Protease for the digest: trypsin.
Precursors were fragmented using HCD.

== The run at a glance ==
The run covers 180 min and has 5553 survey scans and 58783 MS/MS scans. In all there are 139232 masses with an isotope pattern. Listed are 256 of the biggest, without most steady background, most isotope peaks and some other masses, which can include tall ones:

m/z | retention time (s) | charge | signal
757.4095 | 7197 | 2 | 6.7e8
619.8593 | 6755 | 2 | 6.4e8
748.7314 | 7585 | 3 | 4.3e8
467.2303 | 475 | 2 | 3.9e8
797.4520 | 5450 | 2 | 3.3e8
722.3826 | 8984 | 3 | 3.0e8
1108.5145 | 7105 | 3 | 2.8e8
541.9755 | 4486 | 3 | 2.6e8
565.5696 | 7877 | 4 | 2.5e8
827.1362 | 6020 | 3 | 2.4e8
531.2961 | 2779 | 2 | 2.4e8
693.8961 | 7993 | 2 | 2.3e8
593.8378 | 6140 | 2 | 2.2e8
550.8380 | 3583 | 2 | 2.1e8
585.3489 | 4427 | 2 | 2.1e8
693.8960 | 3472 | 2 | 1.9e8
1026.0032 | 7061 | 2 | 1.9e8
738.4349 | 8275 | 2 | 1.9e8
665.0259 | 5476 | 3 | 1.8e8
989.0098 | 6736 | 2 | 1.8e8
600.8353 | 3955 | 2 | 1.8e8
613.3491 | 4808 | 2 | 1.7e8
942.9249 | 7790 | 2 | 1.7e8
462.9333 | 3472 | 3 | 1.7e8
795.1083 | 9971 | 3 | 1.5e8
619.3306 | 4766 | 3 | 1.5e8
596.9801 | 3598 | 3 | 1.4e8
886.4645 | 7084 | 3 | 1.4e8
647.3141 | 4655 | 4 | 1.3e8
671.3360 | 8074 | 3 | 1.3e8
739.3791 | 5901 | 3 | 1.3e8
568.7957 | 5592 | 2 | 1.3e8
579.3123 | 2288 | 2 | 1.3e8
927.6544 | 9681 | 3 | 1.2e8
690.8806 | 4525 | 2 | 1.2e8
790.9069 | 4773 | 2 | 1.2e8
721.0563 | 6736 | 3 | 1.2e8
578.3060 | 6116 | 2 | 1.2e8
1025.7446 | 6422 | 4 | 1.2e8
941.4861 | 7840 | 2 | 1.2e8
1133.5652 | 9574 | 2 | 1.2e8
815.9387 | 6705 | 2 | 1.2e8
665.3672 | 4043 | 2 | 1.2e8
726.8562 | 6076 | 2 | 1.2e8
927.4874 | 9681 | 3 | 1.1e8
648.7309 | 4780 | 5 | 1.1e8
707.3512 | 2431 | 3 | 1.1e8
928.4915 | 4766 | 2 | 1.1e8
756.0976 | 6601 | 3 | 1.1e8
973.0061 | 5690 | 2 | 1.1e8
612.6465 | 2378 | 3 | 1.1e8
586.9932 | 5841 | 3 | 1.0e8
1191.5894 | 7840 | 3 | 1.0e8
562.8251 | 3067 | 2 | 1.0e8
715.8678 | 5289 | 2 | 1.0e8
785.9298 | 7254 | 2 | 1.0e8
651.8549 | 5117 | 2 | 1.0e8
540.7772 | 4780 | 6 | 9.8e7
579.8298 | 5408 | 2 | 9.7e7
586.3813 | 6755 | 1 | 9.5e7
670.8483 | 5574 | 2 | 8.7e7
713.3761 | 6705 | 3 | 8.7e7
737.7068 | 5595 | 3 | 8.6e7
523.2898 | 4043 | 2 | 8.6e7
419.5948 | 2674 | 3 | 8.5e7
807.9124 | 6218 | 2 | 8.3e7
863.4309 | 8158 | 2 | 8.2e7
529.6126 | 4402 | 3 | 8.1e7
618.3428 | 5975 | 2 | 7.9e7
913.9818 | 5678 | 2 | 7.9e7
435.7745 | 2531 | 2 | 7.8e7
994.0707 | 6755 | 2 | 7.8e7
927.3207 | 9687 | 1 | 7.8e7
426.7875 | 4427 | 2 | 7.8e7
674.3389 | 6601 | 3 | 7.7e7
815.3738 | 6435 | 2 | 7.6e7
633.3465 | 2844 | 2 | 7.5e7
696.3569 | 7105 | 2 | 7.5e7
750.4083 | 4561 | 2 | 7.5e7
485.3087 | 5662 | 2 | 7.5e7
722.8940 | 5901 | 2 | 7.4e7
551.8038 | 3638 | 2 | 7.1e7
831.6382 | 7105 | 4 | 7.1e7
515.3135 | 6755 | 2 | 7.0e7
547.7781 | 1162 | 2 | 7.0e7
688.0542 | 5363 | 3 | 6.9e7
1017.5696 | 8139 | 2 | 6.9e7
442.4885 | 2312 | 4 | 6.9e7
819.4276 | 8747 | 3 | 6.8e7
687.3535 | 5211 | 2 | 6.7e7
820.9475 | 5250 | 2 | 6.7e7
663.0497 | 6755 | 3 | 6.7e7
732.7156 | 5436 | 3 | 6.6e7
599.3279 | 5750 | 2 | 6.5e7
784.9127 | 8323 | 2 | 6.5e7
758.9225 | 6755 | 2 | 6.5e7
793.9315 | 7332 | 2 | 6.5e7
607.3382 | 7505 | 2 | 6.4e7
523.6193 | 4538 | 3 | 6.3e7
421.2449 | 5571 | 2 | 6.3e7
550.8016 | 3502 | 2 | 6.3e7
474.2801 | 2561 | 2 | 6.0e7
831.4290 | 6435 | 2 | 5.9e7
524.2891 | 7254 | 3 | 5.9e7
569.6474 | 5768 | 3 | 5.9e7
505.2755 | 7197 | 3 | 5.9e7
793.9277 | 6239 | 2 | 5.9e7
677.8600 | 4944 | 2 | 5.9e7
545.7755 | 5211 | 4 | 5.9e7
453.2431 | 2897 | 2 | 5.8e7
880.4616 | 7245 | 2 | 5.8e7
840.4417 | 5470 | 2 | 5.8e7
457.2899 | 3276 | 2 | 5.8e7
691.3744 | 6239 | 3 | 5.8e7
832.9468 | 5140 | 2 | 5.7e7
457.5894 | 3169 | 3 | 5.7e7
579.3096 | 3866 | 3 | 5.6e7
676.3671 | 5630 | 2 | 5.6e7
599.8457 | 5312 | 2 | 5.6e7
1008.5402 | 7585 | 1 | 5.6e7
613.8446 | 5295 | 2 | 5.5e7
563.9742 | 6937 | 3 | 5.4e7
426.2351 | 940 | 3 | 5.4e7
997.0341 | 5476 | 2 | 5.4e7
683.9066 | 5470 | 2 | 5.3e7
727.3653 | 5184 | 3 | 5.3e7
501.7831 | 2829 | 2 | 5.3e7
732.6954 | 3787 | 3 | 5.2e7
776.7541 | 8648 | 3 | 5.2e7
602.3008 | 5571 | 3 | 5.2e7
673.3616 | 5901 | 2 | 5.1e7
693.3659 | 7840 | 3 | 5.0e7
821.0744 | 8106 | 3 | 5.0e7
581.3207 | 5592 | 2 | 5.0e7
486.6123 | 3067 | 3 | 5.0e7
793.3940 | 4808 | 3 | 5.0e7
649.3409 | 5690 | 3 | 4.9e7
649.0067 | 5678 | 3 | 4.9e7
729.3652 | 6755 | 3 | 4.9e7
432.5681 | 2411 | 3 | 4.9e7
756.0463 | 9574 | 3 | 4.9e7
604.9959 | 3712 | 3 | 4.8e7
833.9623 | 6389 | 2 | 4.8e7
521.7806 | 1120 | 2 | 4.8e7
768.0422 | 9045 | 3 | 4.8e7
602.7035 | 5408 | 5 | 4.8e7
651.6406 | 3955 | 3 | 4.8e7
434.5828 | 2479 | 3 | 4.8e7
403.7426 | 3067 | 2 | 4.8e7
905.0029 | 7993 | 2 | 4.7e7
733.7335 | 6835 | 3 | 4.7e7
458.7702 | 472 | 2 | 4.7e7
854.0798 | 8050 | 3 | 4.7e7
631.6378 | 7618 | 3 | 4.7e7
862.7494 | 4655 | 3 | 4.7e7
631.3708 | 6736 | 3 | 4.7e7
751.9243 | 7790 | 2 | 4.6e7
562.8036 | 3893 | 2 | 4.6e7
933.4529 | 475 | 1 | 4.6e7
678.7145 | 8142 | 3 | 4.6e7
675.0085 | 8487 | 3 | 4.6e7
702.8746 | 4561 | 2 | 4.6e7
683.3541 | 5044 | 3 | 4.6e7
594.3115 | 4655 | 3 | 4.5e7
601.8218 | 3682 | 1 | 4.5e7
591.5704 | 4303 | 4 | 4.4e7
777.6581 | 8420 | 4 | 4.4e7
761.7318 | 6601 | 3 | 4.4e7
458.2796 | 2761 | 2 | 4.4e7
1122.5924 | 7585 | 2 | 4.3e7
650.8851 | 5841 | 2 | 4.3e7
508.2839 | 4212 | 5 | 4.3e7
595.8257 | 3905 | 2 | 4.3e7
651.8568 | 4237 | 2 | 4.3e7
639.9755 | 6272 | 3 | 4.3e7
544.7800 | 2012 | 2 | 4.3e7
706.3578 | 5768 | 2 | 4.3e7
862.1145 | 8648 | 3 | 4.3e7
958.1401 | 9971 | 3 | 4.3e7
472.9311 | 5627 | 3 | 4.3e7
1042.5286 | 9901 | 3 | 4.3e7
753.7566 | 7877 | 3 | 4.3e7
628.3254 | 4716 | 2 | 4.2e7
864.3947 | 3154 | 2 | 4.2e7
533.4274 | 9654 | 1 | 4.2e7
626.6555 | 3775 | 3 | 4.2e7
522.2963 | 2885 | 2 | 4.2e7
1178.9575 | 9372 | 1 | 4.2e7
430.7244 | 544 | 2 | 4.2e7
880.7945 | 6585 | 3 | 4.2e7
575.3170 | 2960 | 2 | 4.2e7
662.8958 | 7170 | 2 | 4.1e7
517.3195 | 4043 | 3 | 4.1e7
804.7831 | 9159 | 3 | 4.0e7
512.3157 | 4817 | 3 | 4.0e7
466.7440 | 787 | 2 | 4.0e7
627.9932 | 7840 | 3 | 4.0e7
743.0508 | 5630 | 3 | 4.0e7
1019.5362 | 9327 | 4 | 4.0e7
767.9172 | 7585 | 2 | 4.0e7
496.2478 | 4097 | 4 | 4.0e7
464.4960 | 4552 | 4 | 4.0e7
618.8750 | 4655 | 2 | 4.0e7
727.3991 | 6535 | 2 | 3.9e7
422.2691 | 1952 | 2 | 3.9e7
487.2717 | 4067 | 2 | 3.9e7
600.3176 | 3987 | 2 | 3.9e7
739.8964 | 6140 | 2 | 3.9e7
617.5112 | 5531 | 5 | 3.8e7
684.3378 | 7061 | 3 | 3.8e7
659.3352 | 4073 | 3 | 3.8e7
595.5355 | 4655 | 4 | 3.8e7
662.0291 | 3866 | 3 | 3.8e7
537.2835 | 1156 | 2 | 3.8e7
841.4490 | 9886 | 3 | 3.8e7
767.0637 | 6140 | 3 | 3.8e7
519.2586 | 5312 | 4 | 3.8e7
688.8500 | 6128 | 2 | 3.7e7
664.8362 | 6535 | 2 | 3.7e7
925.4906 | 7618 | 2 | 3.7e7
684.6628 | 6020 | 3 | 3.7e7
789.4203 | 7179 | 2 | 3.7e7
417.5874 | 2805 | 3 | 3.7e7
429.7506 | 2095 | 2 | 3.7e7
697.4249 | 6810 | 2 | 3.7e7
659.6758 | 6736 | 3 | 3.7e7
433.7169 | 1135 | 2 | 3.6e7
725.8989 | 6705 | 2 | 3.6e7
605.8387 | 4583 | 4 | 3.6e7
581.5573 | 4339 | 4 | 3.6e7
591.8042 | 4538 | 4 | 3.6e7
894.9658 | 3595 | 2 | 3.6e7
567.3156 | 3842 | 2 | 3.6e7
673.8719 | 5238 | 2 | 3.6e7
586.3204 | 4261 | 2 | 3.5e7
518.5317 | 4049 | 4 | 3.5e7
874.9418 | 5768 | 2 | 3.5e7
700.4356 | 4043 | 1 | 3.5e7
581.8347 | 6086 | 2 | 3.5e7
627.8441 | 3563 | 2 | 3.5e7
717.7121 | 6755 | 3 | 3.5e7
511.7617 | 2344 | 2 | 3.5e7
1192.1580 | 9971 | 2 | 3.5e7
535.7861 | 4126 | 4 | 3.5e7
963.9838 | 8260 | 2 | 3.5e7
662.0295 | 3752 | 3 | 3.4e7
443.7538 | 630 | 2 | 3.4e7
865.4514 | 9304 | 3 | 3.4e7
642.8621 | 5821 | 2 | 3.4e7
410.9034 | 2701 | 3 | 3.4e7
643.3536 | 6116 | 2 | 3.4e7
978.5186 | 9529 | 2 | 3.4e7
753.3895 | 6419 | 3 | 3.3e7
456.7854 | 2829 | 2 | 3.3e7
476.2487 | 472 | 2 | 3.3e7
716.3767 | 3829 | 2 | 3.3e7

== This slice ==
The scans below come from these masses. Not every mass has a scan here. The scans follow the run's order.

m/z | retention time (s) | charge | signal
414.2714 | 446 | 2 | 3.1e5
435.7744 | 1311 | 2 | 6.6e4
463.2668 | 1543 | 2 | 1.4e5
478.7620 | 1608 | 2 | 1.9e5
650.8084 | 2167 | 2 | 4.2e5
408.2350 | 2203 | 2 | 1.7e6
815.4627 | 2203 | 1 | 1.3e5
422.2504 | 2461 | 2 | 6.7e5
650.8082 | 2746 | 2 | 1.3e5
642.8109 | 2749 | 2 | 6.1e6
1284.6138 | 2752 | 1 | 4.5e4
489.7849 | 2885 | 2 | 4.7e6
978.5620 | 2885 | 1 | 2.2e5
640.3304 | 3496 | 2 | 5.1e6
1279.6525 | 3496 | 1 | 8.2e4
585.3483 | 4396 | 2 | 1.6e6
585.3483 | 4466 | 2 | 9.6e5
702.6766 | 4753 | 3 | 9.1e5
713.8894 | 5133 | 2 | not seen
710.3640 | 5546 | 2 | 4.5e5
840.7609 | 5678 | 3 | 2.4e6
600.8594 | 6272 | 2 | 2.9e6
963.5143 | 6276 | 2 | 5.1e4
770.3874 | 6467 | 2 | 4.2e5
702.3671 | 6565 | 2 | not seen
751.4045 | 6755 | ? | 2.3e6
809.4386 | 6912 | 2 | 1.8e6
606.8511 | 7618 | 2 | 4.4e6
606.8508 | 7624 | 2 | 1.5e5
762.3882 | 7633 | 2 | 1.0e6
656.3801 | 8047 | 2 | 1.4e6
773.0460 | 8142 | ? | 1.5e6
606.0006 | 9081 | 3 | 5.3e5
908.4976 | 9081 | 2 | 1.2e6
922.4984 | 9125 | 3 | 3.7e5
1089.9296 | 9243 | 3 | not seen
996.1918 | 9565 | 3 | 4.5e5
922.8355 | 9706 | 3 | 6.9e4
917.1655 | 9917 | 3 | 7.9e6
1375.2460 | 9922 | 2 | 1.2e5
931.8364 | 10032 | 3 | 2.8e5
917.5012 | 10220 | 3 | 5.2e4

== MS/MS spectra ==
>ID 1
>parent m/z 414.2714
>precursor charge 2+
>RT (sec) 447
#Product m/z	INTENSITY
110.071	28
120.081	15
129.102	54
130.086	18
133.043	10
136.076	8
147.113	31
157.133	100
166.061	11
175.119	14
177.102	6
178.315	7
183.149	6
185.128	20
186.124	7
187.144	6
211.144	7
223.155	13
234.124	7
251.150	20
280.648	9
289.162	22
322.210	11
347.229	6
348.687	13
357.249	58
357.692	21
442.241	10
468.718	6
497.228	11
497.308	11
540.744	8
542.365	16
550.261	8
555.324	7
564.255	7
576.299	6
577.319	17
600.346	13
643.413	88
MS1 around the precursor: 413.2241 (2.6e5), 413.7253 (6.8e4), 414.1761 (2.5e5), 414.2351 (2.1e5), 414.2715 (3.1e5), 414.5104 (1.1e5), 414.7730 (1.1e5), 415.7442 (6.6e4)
Peptide: AITGKPIK
Confidence in the match: 0.95
Fragment ions: 129.102 = y1-H2O; 130.086 = y1-NH3; 147.113 = y1; 157.133 = a2; 183.149 = int(PI-CO); 185.128 = b2; 186.124 = int(GK); 211.144 = int(PI); 322.210 = y6++; 357.249 = y3; 542.365 = y5; 643.413 = y6

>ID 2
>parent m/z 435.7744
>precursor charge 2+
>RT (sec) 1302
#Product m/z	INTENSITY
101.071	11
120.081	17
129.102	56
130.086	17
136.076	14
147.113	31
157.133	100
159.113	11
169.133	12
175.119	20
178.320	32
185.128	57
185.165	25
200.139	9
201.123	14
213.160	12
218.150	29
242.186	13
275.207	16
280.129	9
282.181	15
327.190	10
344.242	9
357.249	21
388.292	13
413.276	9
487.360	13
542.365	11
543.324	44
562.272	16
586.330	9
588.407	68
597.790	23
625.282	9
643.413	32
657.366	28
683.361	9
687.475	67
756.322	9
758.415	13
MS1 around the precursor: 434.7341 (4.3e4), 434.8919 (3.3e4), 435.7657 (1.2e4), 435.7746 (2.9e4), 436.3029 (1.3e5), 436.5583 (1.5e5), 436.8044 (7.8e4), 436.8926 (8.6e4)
Peptide: (carb)-AITGKPIK
Confidence in the match: 0.40
Fragment ions: 129.102 = y1-H2O; 130.086 = y1-NH3; 147.113 = y1; 200.139 = a2; 242.186 = y2-H2O; 357.249 = y3; 542.365 = y5; 643.413 = y6

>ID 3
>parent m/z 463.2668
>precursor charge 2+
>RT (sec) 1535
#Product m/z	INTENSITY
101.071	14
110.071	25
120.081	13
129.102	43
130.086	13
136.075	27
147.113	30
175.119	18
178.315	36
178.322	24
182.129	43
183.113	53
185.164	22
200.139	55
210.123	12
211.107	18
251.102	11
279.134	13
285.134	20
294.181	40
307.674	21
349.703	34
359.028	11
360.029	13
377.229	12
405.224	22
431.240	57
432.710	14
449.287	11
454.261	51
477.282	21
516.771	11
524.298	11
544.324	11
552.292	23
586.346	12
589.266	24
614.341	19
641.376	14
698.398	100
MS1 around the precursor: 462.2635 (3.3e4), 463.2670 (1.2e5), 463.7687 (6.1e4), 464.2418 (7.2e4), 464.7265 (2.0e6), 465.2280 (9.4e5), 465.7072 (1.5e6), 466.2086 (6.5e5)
Peptide: QVGPIHFK
Confidence in the match: 0.99
Fragment ions: 101.071 = a1; 110.071 = H immonium; 120.081 = F immonium; 129.102 = y1-H2O; 130.086 = y1-NH3; 147.113 = y1; 200.139 = a2; 210.123 = b2-H2O; 211.107 = b2-NH3; 285.134 = int(HF); 294.181 = y2; 307.674 = b6-H2O++; 349.703 = y6++; 405.224 = int(GPIH); 431.240 = y3; 454.261 = prec-H2O++; 477.282 = b5-H2O; 544.324 = y4; 614.341 = b6-H2O; 641.376 = y5; 698.398 = y6

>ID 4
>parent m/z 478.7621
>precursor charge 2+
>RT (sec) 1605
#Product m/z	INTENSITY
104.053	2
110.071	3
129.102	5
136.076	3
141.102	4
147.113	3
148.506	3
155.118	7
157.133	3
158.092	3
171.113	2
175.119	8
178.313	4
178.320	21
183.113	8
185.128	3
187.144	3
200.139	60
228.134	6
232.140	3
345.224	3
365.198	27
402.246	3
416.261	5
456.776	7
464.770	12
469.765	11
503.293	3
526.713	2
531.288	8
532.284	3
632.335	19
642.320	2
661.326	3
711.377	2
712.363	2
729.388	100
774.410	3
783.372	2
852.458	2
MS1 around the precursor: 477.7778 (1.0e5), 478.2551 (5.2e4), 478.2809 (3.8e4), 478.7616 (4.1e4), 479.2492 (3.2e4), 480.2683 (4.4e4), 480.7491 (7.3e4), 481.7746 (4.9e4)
Peptide: NIPTENIR
Confidence in the match: 0.85
Fragment ions: 158.092 = y1-NH3; 175.119 = y1; 200.139 = a2; 228.134 = b2; 365.198 = y6++; 402.246 = y3; 531.288 = y4; 632.335 = y5; 711.377 = y6-H2O; 712.363 = y6-NH3; 729.388 = y6

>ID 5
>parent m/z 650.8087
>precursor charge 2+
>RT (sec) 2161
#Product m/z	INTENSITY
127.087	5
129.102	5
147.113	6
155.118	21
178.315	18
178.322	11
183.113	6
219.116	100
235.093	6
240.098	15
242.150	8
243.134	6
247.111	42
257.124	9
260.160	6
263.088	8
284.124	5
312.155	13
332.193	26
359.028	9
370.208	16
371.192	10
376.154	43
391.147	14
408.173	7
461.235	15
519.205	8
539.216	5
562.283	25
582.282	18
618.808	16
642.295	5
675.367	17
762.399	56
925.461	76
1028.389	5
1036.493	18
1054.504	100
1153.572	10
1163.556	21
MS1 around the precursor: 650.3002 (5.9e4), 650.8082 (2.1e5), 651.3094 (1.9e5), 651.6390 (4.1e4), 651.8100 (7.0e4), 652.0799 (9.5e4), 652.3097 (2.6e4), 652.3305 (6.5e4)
Peptide: M(ox)VEYSLTEGQK
Confidence in the match: 0.99
Fragment ions: 129.102 = y1-H2O; 147.113 = y1; 183.113 = b2-CH4SO; 219.116 = a2; 247.111 = b2; 312.155 = b3-CH4SO; 332.193 = y3; 376.154 = b3; 461.235 = y4; 539.216 = b4; 562.283 = y5; 618.808 = prec-CH4SO++; 642.295 = prec-NH3++; 675.367 = y6; 762.399 = y7; 925.461 = y8; 1036.493 = y9-H2O; 1054.504 = y9; 1153.572 = y10

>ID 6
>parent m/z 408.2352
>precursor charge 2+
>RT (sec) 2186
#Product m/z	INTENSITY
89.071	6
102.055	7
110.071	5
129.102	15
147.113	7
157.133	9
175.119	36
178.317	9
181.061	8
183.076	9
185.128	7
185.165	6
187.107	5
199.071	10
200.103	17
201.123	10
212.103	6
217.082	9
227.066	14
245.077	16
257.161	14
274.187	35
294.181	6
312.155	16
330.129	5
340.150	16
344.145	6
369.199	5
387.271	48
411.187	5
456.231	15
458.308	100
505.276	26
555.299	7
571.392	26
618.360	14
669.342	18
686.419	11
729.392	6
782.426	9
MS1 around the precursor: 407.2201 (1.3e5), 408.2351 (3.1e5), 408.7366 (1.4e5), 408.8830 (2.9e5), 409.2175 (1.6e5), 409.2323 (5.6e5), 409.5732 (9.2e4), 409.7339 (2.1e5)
Peptide: EDIAIVR
Confidence in the match: 0.98
Fragment ions: 102.055 = a1; 157.133 = int(IA-CO); 175.119 = y1; 185.128 = int(IA); 217.082 = a2; 227.066 = b2-H2O; 245.077 = b2; 257.161 = y2-NH3; 274.187 = y2; 340.150 = b3-H2O; 387.271 = y3; 411.187 = b4-H2O; 458.308 = y4; 571.392 = y5; 686.419 = y6
Likely interfering peptide: IDDVINVSGHR (3+), giving 344.145 = b3; 369.199 = y3; 456.231 = y4; 555.299 = y5; 669.342 = y6; 782.426 = y7

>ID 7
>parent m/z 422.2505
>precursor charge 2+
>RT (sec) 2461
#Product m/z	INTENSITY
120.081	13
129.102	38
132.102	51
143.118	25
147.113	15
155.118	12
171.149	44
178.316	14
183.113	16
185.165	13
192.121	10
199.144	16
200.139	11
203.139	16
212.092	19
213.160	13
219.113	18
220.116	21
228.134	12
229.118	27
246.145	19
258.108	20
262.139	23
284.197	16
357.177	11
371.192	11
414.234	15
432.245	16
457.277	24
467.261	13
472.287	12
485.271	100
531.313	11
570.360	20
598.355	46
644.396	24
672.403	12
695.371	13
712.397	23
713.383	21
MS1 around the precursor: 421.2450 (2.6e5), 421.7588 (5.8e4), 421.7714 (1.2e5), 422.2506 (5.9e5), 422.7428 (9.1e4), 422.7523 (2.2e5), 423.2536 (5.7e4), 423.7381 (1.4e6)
Peptide: KVGEALNL
Confidence in the match: 0.98
Fragment ions: 132.102 = y1; 228.134 = y2-H2O; 229.118 = y2-NH3; 246.145 = y2; 258.108 = int(GEA); 357.177 = int(VGEA); 371.192 = int(GEAL); 414.234 = b4; 457.277 = a5; 467.261 = b5-H2O; 485.271 = b5; 570.360 = a6; 598.355 = b6; 695.371 = b7-NH3; 712.397 = b7

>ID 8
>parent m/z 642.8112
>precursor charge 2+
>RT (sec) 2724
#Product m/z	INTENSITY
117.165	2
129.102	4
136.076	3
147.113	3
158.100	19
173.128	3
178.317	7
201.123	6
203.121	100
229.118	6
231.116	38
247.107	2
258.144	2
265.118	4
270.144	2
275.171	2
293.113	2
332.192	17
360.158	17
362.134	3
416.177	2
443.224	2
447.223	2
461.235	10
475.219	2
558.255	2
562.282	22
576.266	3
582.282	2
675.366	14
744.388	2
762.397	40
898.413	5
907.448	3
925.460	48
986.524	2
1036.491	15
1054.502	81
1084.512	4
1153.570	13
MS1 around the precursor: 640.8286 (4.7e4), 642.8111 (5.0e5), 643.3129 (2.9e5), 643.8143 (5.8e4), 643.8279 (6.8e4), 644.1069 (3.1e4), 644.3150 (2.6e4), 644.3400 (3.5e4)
Compared with scan 5, the neutral mass is about 16.00 Da lighter. Recurring here: that scan's y3, y4, y5, y6, y7, y8, y9 and y10. Shifted by that mass: that scan's b2 to 231.116, b3 to 360.158.
Peptide: MVEYSLTEGQK
Confidence in the match: 0.99
Fragment ions: 129.102 = y1-H2O; 136.076 = Y immonium; 147.113 = y1; 173.128 = int(SL-CO); 201.123 = int(SL); 203.121 = a2; 229.118 = int(VE); 231.116 = b2; 258.144 = y2-NH3; 265.118 = int(EY-CO); 275.171 = y2; 293.113 = int(EY); 332.192 = y3; 360.158 = b3; 416.177 = int(TEGQ); 443.224 = y4-H2O; 461.235 = y4; 562.282 = y5; 675.366 = y6; 744.388 = y7-H2O; 762.397 = y7; 907.448 = y8-H2O; 925.460 = y8; 1036.491 = y9-H2O; 1054.502 = y9; 1153.570 = y10

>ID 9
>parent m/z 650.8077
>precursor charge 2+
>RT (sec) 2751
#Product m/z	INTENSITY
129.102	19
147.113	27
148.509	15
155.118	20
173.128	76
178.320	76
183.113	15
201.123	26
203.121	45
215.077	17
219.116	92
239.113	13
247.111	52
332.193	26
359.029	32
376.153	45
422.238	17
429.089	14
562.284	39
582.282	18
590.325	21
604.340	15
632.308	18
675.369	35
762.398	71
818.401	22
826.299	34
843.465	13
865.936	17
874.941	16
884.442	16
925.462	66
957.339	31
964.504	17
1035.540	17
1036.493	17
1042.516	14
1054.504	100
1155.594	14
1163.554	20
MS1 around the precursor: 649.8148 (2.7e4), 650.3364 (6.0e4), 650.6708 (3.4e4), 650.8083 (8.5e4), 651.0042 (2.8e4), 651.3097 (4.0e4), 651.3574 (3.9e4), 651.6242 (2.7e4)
The same precursor as scan 5, but 10 min later. Recurring here: scan 5's b3, y1, y3, y5, y6, y7, y8 and y9.
Peptide: M(ox)VEYSLTEGQK
Confidence in the match: 0.99
Fragment ions: 129.102 = y1-H2O; 147.113 = y1; 173.128 = int(SL-CO); 183.113 = b2-CH4SO; 201.123 = int(SL); 219.116 = a2; 247.111 = b2; 332.193 = y3; 376.153 = b3; 562.284 = y5; 675.369 = y6; 762.398 = y7; 925.462 = y8; 1036.493 = y9-H2O; 1054.504 = y9

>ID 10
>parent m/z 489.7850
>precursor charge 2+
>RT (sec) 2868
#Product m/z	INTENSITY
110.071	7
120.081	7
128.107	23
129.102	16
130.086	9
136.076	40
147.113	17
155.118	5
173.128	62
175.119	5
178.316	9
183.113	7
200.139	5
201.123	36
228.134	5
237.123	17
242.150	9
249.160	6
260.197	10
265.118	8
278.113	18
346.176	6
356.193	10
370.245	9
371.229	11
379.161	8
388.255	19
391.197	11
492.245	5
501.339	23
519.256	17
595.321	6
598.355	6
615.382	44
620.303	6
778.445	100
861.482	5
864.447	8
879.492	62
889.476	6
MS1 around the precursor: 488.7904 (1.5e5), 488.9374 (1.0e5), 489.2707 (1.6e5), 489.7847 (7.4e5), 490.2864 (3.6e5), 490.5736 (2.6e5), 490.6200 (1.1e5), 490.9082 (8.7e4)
Peptide: VTYNIQIK
Confidence in the match: 0.99
Fragment ions: 129.102 = y1-H2O; 130.086 = y1-NH3; 136.076 = Y immonium; 147.113 = y1; 173.128 = a2; 183.113 = b2-H2O; 200.139 = int(NI-CO); 201.123 = b2; 228.134 = int(NI); 237.123 = int(TY-CO); 242.150 = int(IQ); 260.197 = y2; 265.118 = int(TY); 278.113 = int(YN); 346.176 = b3-H2O; 356.193 = int(NIQ); 370.245 = y3-H2O; 371.229 = y3-NH3; 379.161 = int(TYN); 388.255 = y3; 391.197 = int(YNI); 492.245 = int(TYNI); 501.339 = y4; 519.256 = int(YNIQ); 598.355 = y5-NH3; 615.382 = y5; 778.445 = y6; 861.482 = y7-H2O; 879.492 = y7

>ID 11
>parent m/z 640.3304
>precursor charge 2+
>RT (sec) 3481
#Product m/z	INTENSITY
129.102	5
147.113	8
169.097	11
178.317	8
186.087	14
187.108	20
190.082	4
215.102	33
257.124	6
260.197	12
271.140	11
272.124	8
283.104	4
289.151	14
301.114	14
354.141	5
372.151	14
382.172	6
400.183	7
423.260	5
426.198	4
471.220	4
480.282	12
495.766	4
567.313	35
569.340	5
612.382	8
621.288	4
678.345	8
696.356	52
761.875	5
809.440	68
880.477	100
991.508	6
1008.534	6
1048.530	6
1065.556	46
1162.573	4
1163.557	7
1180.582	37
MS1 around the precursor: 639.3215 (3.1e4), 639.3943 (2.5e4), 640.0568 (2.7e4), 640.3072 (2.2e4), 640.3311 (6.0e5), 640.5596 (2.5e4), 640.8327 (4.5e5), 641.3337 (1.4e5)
Peptide: VDGQALESGYLK
Confidence in the match: 0.99
Fragment ions: 129.102 = y1-H2O; 147.113 = y1; 186.087 = int(GQ); 187.108 = a2; 215.102 = b2; 257.124 = int(GQA); 260.197 = y2; 272.124 = b3; 301.114 = int(DGQ); 372.151 = int(DGQA); 382.172 = b4-H2O; 400.183 = b4; 423.260 = y3; 471.220 = b5; 480.282 = y4; 495.766 = y9-H2O++; 567.313 = y5; 678.345 = y6-H2O; 696.356 = y6; 809.440 = y7; 880.477 = y8; 991.508 = y9-NH3; 1008.534 = y9; 1048.530 = y10-NH3; 1065.556 = y10; 1162.573 = y11-H2O; 1163.557 = y11-NH3; 1180.582 = y11

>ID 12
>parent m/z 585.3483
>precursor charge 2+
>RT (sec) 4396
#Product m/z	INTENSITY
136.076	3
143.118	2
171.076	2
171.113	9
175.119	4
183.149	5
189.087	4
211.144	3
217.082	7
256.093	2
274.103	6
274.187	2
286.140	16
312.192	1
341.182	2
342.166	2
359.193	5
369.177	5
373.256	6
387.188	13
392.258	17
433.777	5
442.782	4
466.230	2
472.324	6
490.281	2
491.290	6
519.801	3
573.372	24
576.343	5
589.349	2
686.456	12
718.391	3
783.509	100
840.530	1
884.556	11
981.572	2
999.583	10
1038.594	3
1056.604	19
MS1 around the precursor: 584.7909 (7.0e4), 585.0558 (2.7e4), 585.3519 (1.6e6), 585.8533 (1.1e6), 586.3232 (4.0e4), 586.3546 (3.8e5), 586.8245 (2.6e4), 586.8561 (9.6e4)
Peptide: LGDTPITVVVR
Confidence in the match: 0.99
Fragment ions: 143.118 = a2; 171.113 = b2; 175.119 = y1; 183.149 = int(PI-CO); 189.087 = int(DT-CO); 211.144 = int(PI); 217.082 = int(DT); 256.093 = int(GDT-H2O); 274.103 = int(GDT); 274.187 = y2; 286.140 = b3; 312.192 = int(TPI); 359.193 = a4; 369.177 = b4-H2O; 373.256 = y3; 387.188 = b4; 392.258 = y7++; 433.777 = y8-H2O++; 442.782 = y8++; 466.230 = b5-H2O; 472.324 = y4; 491.290 = y9-H2O++; 519.801 = y10-H2O++; 573.372 = y5; 576.343 = prec-H2O++; 686.456 = y6; 783.509 = y7; 884.556 = y8; 981.572 = y9-H2O; 999.583 = y9; 1038.594 = y10-H2O; 1056.604 = y10

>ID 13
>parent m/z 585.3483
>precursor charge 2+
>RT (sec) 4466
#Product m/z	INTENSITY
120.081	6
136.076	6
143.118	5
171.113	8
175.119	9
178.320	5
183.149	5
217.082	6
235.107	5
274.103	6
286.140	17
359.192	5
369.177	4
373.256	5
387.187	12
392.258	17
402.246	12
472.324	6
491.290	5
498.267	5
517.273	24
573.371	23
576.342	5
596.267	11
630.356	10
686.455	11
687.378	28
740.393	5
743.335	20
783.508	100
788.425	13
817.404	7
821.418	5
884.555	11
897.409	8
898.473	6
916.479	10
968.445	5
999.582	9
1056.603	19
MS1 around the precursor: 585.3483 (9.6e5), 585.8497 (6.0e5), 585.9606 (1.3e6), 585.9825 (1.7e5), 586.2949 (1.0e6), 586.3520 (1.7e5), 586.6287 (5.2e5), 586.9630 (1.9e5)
The same precursor as scan 12. The peaks in common include scan 12's y4, y5, y6, y7, y7++, y8, y9 and y10.
Peptide: LGDTPITVVVR
Confidence in the match: 0.99
Fragment ions: 143.118 = a2; 171.113 = b2; 175.119 = y1; 217.082 = int(DT); 274.103 = int(GDT); 286.140 = b3; 359.192 = a4; 369.177 = b4-H2O; 373.256 = y3; 387.187 = b4; 392.258 = y7++; 472.324 = y4; 491.290 = y9-H2O++; 573.371 = y5; 576.342 = prec-H2O++; 686.455 = y6; 783.508 = y7; 884.555 = y8; 999.582 = y9; 1056.603 = y10

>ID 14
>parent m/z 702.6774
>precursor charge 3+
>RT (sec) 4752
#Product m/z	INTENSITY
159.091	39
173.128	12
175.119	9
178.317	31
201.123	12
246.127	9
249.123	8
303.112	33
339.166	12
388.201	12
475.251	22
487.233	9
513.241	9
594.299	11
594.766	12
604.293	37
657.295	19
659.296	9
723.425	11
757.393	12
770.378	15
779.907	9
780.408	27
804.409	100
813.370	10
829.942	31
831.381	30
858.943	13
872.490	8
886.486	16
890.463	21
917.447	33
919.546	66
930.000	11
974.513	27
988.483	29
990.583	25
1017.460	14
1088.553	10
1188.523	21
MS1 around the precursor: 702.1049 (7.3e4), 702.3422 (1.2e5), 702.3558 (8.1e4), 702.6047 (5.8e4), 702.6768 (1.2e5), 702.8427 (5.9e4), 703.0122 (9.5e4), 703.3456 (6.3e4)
Peptide: YLHNMTAWNGLTVEAQEK at M+1
Confidence in the match: 0.90
Fragment ions: 159.091 = W immonium; 475.251 = y4; 594.766 = b10++; 604.293 = y5; 659.296 = b5; 804.409 = y7; 813.370 = b7-H2O; 831.381 = b7; 974.513 = y9; 1017.460 = b8; 1088.553 = y10; 1188.523 = b10

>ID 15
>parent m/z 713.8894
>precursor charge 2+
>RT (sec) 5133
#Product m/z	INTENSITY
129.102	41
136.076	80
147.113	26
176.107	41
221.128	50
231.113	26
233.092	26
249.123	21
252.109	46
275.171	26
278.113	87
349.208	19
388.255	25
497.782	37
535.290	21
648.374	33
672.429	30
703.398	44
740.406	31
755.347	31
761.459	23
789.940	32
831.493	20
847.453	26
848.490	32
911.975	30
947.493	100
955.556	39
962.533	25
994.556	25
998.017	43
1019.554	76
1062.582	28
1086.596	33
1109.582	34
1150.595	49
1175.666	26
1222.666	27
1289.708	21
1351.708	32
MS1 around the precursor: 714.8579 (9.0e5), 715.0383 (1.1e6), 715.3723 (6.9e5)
Peptide: HNLADGFPLLTTK
Confidence in the match: 0.99
Fragment ions: 129.102 = y1-H2O; 147.113 = y1; 252.109 = b2; 349.208 = y3; 672.429 = y6; 755.347 = b7; 1062.582 = y10; 1175.666 = y11; 1289.708 = y12
Likely interfering peptide: YNMGNSLLM(ox)IGAK (2+), giving 275.171 = y3; 278.113 = b2; 388.255 = y4; 535.290 = y5; 648.374 = y6; 761.459 = y7; 848.490 = y8; 962.533 = y9; 1019.554 = y10; 1150.595 = y11

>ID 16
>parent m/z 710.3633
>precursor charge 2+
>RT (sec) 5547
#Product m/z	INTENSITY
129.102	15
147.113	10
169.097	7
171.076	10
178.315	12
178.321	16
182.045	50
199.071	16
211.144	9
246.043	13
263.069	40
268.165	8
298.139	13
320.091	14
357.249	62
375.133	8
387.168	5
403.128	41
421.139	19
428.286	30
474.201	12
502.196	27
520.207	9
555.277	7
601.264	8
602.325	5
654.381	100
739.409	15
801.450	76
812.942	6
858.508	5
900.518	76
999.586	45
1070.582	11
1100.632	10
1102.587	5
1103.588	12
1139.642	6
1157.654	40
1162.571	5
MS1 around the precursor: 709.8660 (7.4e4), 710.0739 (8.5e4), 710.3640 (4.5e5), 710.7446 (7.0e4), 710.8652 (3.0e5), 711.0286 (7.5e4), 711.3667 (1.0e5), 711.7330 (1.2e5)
Peptide: DM(ox)GTVVFPEAPLK
Confidence in the match: 0.99
Fragment ions: 129.102 = y1-H2O; 147.113 = y1; 169.097 = int(AP); 199.071 = b2-CH4SO; 211.144 = int(PL); 263.069 = b2; 298.139 = int(PEA); 320.091 = b3; 357.249 = y3; 403.128 = b4-H2O; 421.139 = b4; 428.286 = y4; 502.196 = b5-H2O; 520.207 = b5; 555.277 = b6-CH4SO; 601.264 = b6-H2O; 654.381 = y6; 801.450 = y7; 900.518 = y8; 999.586 = y9; 1100.632 = y10; 1139.642 = y11-H2O; 1157.654 = y11

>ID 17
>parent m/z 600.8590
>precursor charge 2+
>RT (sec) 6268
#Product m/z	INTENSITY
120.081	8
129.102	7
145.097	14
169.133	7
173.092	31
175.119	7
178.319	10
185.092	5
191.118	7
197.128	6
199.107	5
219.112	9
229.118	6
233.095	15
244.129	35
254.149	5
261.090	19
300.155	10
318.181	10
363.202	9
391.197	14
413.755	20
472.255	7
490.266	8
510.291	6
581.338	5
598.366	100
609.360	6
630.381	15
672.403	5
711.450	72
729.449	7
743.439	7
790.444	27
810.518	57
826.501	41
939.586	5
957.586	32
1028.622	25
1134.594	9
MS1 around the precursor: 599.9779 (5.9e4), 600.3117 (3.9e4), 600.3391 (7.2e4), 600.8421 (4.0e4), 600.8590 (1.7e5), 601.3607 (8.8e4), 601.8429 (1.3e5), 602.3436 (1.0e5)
Peptide: TAAFVLPVLNR
Confidence in the match: 0.99
Fragment ions: 120.081 = F immonium; 145.097 = a2; 169.133 = int(PV-CO); 173.092 = b2; 175.119 = y1; 191.118 = int(AF-CO); 197.128 = int(PV); 219.112 = int(AF); 244.129 = b3; 318.181 = int(AFV); 363.202 = a4; 391.197 = b4; 472.255 = b5-H2O; 490.266 = b5; 581.338 = y5-NH3; 598.366 = y5; 711.450 = y6; 810.518 = y7; 957.586 = y8; 1028.622 = y9

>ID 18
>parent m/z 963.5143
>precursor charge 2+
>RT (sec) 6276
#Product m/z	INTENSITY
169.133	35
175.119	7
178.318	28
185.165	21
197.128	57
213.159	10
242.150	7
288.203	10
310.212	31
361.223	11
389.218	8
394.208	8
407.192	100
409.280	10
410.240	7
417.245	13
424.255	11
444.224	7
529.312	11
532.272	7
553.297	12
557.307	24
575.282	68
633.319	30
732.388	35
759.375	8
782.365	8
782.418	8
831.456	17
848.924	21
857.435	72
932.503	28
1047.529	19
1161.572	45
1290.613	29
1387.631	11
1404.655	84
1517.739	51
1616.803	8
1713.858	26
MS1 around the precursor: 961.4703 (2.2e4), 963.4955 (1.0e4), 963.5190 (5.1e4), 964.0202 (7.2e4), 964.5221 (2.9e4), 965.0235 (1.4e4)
Peptide: VIPVINENDTVVTDEIR
Confidence in the match: 0.99
Fragment ions: 169.133 = int(PV-CO); 175.119 = y1; 185.165 = a2; 197.128 = int(PV); 213.159 = b2; 288.203 = y2; 310.212 = b3; 409.280 = b4; 417.245 = y3; 424.255 = int(PVIN); 532.272 = y4; 553.297 = int(PVINE); 633.319 = y5; 732.388 = y6; 759.375 = y13++; 831.456 = y7; 848.924 = y15-NH3++; 857.435 = y15++; 932.503 = y8; 1047.529 = y9; 1161.572 = y10; 1290.613 = y11; 1387.631 = y12-NH3; 1404.655 = y12; 1517.739 = y13; 1616.803 = y14; 1713.858 = y15

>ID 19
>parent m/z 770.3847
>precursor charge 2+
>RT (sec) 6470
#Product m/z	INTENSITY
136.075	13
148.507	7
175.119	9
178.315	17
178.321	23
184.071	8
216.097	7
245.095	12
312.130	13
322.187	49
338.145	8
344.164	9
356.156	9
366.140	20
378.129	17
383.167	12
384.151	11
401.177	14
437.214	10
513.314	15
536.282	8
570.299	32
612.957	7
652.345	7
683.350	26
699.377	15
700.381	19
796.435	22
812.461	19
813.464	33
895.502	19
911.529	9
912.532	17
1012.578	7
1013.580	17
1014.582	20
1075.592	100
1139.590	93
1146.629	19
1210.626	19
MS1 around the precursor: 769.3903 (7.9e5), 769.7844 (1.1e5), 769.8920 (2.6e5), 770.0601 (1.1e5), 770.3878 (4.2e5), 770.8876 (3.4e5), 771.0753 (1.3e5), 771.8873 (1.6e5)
Peptide: GGSQAPM(ox)VLFVDFR
Confidence in the match: 0.99
Fragment ions: 175.119 = y1; 184.071 = b3-H2O; 216.097 = int(SQ); 245.095 = int(PM(ox)); 312.130 = b4-H2O; 322.187 = y2; 344.164 = int(PM(ox)V); 383.167 = b5-H2O; 384.151 = b5-NH3; 401.177 = b5; 437.214 = y3; 536.282 = y4; 570.299 = y9++; 683.350 = y5; 796.435 = y6; 895.502 = y7; 1075.592 = y9-CH4SO; 1139.590 = y9; 1146.629 = y10-CH4SO; 1210.626 = y10
Likely interfering peptide: FDDFTVIADQPIR (2+), giving 378.129 = b3; 513.314 = y4; 699.377 = y6; 812.461 = y7; 911.529 = y8; 1012.578 = y9

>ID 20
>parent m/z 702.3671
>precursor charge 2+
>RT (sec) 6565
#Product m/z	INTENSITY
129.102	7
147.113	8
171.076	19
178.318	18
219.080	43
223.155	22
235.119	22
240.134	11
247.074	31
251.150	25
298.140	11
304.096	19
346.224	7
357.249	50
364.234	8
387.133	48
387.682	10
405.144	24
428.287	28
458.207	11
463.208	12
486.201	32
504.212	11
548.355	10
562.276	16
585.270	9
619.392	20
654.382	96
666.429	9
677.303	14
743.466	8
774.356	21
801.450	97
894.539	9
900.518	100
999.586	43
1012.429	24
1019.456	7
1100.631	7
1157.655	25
Compared with scan 16, the neutral mass is about 15.99 Da lighter. Shared peaks include that scan's y3, y4, y6, y7, y8, y9, y10 and y11. Moved by the same mass: scan 16's b2 to 247.074, b3 to 304.096, b4 to 405.144, b5 to 504.212.
Peptide: DMGTVVFPEAPLK
Confidence in the match: 0.99
Fragment ions: 129.102 = y1-H2O; 147.113 = y1; 219.080 = a2; 247.074 = b2; 298.140 = int(PEA); 304.096 = b3; 357.249 = y3; 387.133 = b4-H2O; 405.144 = b4; 428.287 = y4; 486.201 = b5-H2O; 504.212 = b5; 585.270 = b6-H2O; 654.382 = y6; 801.450 = y7; 900.518 = y8; 999.586 = y9; 1100.631 = y10; 1157.655 = y11
Likely interfering peptide: HLILAAIEEFPHIPVC(cam)MHQDHGTSPDVC(cam)QR (5+), giving 251.150 = b2; 364.234 = b3; 463.208 = y3; 548.355 = b5; 562.276 = y4; 619.392 = b6; 677.303 = y5; 774.356 = y6; 1019.456 = y9

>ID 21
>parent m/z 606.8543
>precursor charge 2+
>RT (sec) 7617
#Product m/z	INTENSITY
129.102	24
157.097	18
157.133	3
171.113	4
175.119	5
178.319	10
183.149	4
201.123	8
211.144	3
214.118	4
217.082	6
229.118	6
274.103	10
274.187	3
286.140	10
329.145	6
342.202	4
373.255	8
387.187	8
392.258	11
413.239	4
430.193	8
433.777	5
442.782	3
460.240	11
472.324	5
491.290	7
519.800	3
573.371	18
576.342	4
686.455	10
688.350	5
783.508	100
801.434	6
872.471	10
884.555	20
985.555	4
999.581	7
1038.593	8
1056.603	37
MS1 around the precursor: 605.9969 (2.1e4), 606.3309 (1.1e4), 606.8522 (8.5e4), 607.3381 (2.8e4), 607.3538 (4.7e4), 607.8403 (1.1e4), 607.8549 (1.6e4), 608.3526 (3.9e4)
Relative to scan 12, this peptide measures about 43.01 Da heavier. Shared peaks include scan 12's y5, y6, y7, y7++, y8, y8++, y9 and y10. Shifted by that mass: that scan's b2 to 214.118, b3 to 329.145, b4 to 430.193.
Peptide: (carb)-LGDTPITVVVR
Confidence in the match: 0.85
Fragment ions: 129.102 = a1; 157.097 = b1; 175.119 = y1; 183.149 = int(PI-CO); 201.123 = int(TV); 211.144 = int(PI); 214.118 = b2; 217.082 = int(DT); 274.103 = int(GDT); 274.187 = y2; 329.145 = b3; 373.255 = y3; 392.258 = y7++; 413.239 = int(TPIT); 430.193 = b4; 433.777 = y8-H2O++; 442.782 = y8++; 472.324 = y4; 491.290 = y9-H2O++; 519.800 = y10-H2O++; 573.371 = y5; 686.455 = y6; 783.508 = y7; 884.555 = y8; 999.581 = y9; 1056.603 = y10

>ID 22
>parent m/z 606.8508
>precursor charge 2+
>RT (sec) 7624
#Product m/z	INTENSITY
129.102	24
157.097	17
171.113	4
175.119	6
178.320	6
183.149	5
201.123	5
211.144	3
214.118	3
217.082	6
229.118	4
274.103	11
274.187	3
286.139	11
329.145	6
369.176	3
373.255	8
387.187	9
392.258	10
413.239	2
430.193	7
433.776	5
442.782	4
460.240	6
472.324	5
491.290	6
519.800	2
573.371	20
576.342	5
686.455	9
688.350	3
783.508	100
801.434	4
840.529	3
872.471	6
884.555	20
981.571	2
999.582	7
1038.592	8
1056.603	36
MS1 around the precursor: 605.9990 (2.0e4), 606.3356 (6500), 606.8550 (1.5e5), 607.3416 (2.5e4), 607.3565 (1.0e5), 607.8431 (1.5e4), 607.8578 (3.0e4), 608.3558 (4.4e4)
The same precursor as scan 21 and at about the same time. Shared peaks include scan 21's y5, y6, y7, y7++, y8, y8++, y9 and y10.
Peptide: (carb)-LGDTPITVVVR
Confidence in the match: 0.85
Fragment ions: 129.102 = a1; 157.097 = b1; 175.119 = y1; 183.149 = int(PI-CO); 201.123 = int(TV); 211.144 = int(PI); 214.118 = b2; 217.082 = int(DT); 274.103 = int(GDT); 274.187 = y2; 329.145 = b3; 373.255 = y3; 392.258 = y7++; 413.239 = int(TPIT); 430.193 = b4; 433.776 = y8-H2O++; 442.782 = y8++; 472.324 = y4; 491.290 = y9-H2O++; 519.800 = y10-H2O++; 573.371 = y5; 686.455 = y6; 783.508 = y7; 884.555 = y8; 981.571 = y9-H2O; 999.582 = y9; 1056.603 = y10

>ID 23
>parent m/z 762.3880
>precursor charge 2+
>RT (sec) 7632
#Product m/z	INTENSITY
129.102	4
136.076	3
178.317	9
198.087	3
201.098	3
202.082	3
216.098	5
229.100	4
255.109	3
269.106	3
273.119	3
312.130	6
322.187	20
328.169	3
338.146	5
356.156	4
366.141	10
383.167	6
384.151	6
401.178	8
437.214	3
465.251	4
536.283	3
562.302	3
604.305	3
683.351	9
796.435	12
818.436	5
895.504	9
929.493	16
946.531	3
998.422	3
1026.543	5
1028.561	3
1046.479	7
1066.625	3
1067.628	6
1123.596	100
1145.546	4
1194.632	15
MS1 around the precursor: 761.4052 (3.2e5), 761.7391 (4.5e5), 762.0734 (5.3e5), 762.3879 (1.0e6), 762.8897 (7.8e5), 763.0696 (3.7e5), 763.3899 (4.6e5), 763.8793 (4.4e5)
Against scan 19, the neutral mass is about 15.99 Da lighter. Shared peaks include that scan's b5, y2, y3, y4, y5, y6 and y7. Shifted by that mass, divided by the ion's charge: scan 19's y9 to 1123.596, y9++ to 562.302, y10 to 1194.632.
Peptide: GGSQAPMVLFVDFR
Confidence in the match: 0.99
Fragment ions: 198.087 = int(SQ-H2O); 202.082 = b3; 216.098 = int(SQ); 229.100 = int(PM); 255.109 = int(GSQ-H2O); 273.119 = int(GSQ); 312.130 = b4-H2O; 322.187 = y2; 328.169 = int(PMV); 383.167 = b5-H2O; 384.151 = b5-NH3; 401.178 = b5; 437.214 = y3; 536.283 = y4; 562.302 = y9++; 683.351 = y5; 796.435 = y6; 895.504 = y7; 1026.543 = y8; 1123.596 = y9; 1194.632 = y10

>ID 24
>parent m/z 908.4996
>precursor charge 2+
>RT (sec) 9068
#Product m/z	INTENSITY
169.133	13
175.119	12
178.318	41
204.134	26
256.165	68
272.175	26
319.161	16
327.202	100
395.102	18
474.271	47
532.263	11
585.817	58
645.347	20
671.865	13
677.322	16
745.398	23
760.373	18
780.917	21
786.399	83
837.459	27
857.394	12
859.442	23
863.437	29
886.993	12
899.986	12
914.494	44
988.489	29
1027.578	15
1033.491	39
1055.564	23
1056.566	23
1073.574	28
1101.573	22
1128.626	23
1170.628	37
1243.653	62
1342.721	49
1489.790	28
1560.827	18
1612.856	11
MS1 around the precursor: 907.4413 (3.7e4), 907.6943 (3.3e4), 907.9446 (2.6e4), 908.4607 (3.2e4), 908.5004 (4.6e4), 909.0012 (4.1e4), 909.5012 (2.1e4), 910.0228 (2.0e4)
Peptide: (carb)-VLAFVDTIKPEQIDGK
Confidence in the match: 0.85
Fragment ions: 204.134 = y2; 256.165 = b2; 319.161 = y3; 327.202 = b3; 474.271 = b4; 671.865 = y12++; 745.398 = y13++; 780.917 = y14++; 786.399 = y7; 837.459 = y15++; 899.986 = prec-NH3++; 914.494 = y8; 1027.578 = y9; 1128.626 = y10; 1243.653 = y11; 1342.721 = y12; 1489.790 = y13; 1560.827 = y14; 1612.856 = b14

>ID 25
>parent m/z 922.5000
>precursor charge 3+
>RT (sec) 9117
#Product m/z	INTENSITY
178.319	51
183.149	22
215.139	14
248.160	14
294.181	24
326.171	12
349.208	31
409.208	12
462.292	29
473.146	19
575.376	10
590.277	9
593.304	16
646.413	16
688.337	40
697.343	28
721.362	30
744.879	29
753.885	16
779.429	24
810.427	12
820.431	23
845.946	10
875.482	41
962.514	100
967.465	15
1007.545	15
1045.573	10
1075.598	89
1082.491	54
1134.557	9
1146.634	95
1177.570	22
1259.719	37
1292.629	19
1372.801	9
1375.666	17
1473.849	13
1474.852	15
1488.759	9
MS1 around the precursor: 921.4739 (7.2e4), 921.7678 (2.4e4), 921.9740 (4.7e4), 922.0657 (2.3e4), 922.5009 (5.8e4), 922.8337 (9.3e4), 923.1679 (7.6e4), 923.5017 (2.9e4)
Peptide: VHNELQVM(ox)DPITLLAISNDALLTTK
Confidence in the match: 0.99
Fragment ions: 215.139 = int(IT); 248.160 = y2; 326.171 = int(DPI); 349.208 = y3; 462.292 = y4; 575.376 = y5; 590.277 = b10++; 593.304 = b5; 646.413 = y6; 688.337 = b12-H2O++; 697.343 = b12++; 721.362 = b6; 744.879 = b13-H2O++; 753.885 = b13++; 810.427 = b14++; 820.431 = b7; 845.946 = b15++; 875.482 = y8; 962.514 = y9; 967.465 = b8; 1075.598 = y10; 1082.491 = b9; 1146.634 = y11; 1259.719 = y12; 1292.629 = b11; 1372.801 = y13; 1375.666 = b12-H2O; 1473.849 = y14; 1474.852 = y14 13C; 1488.759 = b13-H2O

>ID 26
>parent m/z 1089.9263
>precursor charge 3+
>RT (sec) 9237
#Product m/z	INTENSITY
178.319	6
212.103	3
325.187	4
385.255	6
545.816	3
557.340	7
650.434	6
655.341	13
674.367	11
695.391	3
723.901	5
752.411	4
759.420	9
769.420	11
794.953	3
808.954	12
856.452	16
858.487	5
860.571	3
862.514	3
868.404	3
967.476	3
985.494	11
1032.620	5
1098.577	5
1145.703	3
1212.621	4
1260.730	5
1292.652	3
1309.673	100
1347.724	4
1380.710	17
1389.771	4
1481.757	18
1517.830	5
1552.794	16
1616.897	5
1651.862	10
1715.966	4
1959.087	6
Peptide: GLPLRLPLGDLDEQVVATAPNLESPDATPLR
Confidence in the match: 0.99
Fragment ions: 212.103 = int(PN); 325.187 = int(PNL); 385.255 = y3; 557.340 = y5; 650.434 = b6; 655.341 = y12++; 695.391 = b13++; 759.420 = b14++; 769.420 = y7; 808.954 = b15++; 856.452 = y8; 858.487 = b16++; 860.571 = b8; 967.476 = y9-H2O; 985.494 = y9; 1032.620 = b10; 1098.577 = y10; 1145.703 = b11; 1212.621 = y11; 1260.730 = b12; 1292.652 = y12-NH3; 1309.673 = y12; 1380.710 = y13; 1389.771 = b13; 1481.757 = y14; 1517.830 = b14; 1552.794 = y15; 1616.897 = b15; 1651.862 = y16; 1715.966 = b16; 1959.087 = b19

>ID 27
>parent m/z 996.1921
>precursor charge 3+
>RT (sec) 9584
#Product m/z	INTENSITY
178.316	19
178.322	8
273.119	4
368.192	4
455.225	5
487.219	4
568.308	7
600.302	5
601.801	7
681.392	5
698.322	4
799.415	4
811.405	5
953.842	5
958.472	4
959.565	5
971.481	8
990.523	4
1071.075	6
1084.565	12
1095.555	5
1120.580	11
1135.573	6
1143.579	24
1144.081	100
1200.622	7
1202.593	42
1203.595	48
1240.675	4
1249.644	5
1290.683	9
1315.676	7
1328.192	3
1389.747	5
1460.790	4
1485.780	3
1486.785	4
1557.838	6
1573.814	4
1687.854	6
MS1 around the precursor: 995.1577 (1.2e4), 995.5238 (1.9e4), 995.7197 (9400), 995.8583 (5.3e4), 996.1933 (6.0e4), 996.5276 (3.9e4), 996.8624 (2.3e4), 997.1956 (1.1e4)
Peptide: GAHNQSNALAALALGHAVGLPFDAMLSALR
Confidence in the match: 0.25
Runners-up: GAHNQSNALAALALGHAVGLPFDAM(ox)LAALR, 0.20; GAHNQSNALAALALGHAVGLPFDAMLASLR, 0.15
Different peptides fit this precursor.
Fragment ions (top candidate): 273.119 = int(SNA); 601.801 = b13-NH3++; 799.415 = b17++; 990.523 = prec-NH3+++; 1120.580 = y10; 1202.593 = b13-NH3; 1203.595 = b13-NH3 13C; 1290.683 = y12; 1315.676 = b14-NH3; 1460.790 = y14

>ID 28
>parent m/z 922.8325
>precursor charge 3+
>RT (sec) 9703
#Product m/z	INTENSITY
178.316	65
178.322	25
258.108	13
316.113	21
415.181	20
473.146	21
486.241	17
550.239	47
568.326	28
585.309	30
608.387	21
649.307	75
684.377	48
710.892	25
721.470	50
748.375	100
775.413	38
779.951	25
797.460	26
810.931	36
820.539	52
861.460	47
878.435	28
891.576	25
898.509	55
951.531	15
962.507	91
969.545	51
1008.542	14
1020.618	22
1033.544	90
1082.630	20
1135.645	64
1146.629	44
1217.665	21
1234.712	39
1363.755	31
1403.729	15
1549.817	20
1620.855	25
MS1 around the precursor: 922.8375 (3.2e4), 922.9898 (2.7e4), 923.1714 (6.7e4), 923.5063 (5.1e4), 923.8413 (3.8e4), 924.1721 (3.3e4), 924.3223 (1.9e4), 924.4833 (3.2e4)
Peptide: AGRPLLIVAEDVEGEALATLVVNNM(ox)R
Confidence in the match: 0.99
Fragment ions: 258.108 = int(GEA); 316.113 = int(AED); 415.181 = int(VAED); 486.241 = y4-CH4SO; 550.239 = y4; 568.326 = b11++; 585.309 = y5-CH4SO; 608.387 = b6; 649.307 = y5; 684.377 = y6-CH4SO; 710.892 = b14++; 721.470 = b7; 748.375 = y6; 775.413 = b15++; 797.460 = y7-CH4SO; 810.931 = b16++; 820.539 = b8; 861.460 = y7; 891.576 = b9; 898.509 = y8-CH4SO; 962.507 = y8; 969.545 = y9-CH4SO; 1020.618 = b10; 1033.544 = y9; 1082.630 = y10-CH4SO; 1135.645 = b11; 1146.629 = y10; 1217.665 = y11; 1234.712 = b12; 1363.755 = b13; 1403.729 = y13; 1549.817 = b15; 1620.855 = b16

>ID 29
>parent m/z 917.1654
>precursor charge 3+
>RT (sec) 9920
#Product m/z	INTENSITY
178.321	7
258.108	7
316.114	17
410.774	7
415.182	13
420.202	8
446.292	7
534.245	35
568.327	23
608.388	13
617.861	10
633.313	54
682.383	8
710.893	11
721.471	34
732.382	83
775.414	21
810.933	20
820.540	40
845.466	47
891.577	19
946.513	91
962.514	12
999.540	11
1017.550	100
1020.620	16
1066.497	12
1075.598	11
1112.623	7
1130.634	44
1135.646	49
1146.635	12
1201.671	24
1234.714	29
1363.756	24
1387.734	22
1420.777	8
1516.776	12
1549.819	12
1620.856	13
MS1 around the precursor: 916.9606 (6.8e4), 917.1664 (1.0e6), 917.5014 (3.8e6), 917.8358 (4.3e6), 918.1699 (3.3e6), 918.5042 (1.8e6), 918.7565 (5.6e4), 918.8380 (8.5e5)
Against scan 25, the neutral mass is about 16.00 Da lighter. Shared peaks include that scan's y9, y10 and y11. Shifted by that mass: that scan's b9 to 1066.497.
Peptide: VHNELQVMDPITLLAISNDALLTTK
Confidence in the match: 0.60
Fragment ions: 962.514 = y9; 1066.497 = b9; 1075.598 = y10; 1135.646 = y21++; 1146.635 = y11
Likely interfering peptide: AGRPLLIVAEDVEGEALATLVVNNMR (3+), giving 420.202 = y3; 534.245 = y4; 608.388 = b6; 633.313 = y5; 721.471 = b7; 732.382 = y6; 820.540 = b8; 845.466 = y7; 891.577 = b9; 946.513 = y8; 1017.550 = y9; 1020.620 = b10; 1130.634 = y10; 1201.671 = y11; 1234.714 = b12; 1363.756 = b13; 1387.734 = y13; 1420.777 = b14; 1516.776 = y14; 1549.819 = b15; 1620.856 = b16

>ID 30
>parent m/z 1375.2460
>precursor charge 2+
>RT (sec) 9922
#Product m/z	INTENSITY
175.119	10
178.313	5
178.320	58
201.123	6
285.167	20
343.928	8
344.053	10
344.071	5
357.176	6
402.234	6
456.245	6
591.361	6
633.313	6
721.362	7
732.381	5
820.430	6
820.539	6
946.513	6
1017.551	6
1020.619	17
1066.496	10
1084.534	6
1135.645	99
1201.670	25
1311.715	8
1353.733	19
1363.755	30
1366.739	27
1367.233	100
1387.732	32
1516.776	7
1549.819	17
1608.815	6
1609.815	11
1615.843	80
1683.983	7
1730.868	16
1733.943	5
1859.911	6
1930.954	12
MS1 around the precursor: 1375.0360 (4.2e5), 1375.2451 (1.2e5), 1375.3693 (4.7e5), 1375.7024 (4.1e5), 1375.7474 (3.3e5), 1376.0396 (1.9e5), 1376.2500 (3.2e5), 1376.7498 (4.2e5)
Against scan 25, this peptide measures about 16.00 Da lighter. Shared peaks include that scan's b6 and b7. Shifted by that mass: scan 25's b9 to 1066.496.
Peptide: VHNELQVMDPITLLAISNDALLTTK
Confidence in the match: 0.60
Fragment ions: 357.176 = int(NEL); 721.362 = b6; 820.430 = b7; 1066.496 = b9; 1135.645 = y21++; 1366.739 = prec-NH3++; 1683.983 = y16

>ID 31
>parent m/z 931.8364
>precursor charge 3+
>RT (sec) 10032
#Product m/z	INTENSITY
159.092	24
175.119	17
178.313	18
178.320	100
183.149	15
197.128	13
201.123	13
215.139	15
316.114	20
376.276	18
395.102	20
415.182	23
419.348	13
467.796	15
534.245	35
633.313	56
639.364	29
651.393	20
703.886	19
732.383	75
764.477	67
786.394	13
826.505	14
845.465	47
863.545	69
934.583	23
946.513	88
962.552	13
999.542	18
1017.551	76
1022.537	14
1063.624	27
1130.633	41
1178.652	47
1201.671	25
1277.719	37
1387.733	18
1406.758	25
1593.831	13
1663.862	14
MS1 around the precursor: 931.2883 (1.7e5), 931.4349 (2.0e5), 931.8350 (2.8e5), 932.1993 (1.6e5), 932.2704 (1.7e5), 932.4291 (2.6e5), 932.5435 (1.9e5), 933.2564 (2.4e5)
Peptide: unidentified

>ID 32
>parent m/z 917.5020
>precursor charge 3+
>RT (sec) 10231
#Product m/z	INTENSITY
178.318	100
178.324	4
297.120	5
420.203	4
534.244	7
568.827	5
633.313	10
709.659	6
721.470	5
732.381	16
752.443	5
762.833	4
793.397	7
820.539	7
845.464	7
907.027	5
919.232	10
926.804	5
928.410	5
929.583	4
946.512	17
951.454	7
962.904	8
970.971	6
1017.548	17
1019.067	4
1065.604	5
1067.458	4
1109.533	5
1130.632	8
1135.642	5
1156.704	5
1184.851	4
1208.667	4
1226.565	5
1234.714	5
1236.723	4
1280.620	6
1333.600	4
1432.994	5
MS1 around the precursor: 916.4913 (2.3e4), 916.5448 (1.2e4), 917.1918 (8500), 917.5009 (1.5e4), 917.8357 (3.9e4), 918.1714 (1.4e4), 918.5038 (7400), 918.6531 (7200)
Compared with scan 28, the neutral mass is about 15.99 Da lighter. Shared peaks include that scan's b7, b8, b11 and b12. Shifted by that mass: that scan's y4 to 534.244, y5 to 633.313, y6 to 732.381, y7 to 845.464, y8 to 946.512.
Peptide: AGRPLLIVAEDVEGEALATLVVNNMR
Confidence in the match: 0.90
Fragment ions: 420.203 = y3; 534.244 = y4; 633.313 = y5; 721.470 = b7; 732.381 = y6; 820.539 = b8; 845.464 = y7; 946.512 = y8; 1017.548 = y9; 1130.632 = y10; 1135.642 = b11; 1234.714 = b12

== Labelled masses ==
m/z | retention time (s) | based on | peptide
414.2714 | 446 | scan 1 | AITGKPIK
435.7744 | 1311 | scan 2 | (carb)-AITGKPIK (only a guess)
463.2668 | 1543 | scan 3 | QVGPIHFK
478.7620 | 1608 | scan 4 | NIPTENIR
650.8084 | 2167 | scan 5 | M(ox)VEYSLTEGQK
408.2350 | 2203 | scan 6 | EDIAIVR
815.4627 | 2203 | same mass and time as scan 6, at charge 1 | EDIAIVR
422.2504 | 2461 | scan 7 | KVGEALNL
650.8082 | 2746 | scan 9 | M(ox)VEYSLTEGQK
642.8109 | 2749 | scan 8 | MVEYSLTEGQK
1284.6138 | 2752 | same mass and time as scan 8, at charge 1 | MVEYSLTEGQK
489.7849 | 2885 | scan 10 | VTYNIQIK
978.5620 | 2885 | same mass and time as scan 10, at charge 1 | VTYNIQIK
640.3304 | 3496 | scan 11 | VDGQALESGYLK
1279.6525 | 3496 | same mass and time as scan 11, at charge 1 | VDGQALESGYLK
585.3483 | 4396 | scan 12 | LGDTPITVVVR
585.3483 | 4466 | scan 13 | LGDTPITVVVR
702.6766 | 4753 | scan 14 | YLHNMTAWNGLTVEAQEK at M+1
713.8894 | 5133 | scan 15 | HNLADGFPLLTTK
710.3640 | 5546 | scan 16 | DM(ox)GTVVFPEAPLK
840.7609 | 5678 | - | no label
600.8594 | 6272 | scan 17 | TAAFVLPVLNR
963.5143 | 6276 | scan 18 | VIPVINENDTVVTDEIR
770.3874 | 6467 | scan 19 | GGSQAPM(ox)VLFVDFR
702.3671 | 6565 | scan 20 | DMGTVVFPEAPLK
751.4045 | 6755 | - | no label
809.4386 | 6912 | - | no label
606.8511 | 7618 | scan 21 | (carb)-LGDTPITVVVR
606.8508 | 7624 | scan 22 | (carb)-LGDTPITVVVR
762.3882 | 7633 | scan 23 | GGSQAPMVLFVDFR
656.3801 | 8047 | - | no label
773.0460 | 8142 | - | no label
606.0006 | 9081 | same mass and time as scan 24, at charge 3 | (carb)-VLAFVDTIKPEQIDGK
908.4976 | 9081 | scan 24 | (carb)-VLAFVDTIKPEQIDGK
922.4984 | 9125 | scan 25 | VHNELQVM(ox)DPITLLAISNDALLTTK
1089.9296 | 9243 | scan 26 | GLPLRLPLGDLDEQVVATAPNLESPDATPLR
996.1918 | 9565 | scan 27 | GAHNQSNALAALALGHAVGLPFDAMLSALR (only a guess)
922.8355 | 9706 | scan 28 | AGRPLLIVAEDVEGEALATLVVNNM(ox)R
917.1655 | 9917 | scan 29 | VHNELQVMDPITLLAISNDALLTTK (uncertain)
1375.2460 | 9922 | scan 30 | VHNELQVMDPITLLAISNDALLTTK (uncertain)
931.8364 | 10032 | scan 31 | no label
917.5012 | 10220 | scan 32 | AGRPLLIVAEDVEGEALATLVVNNMR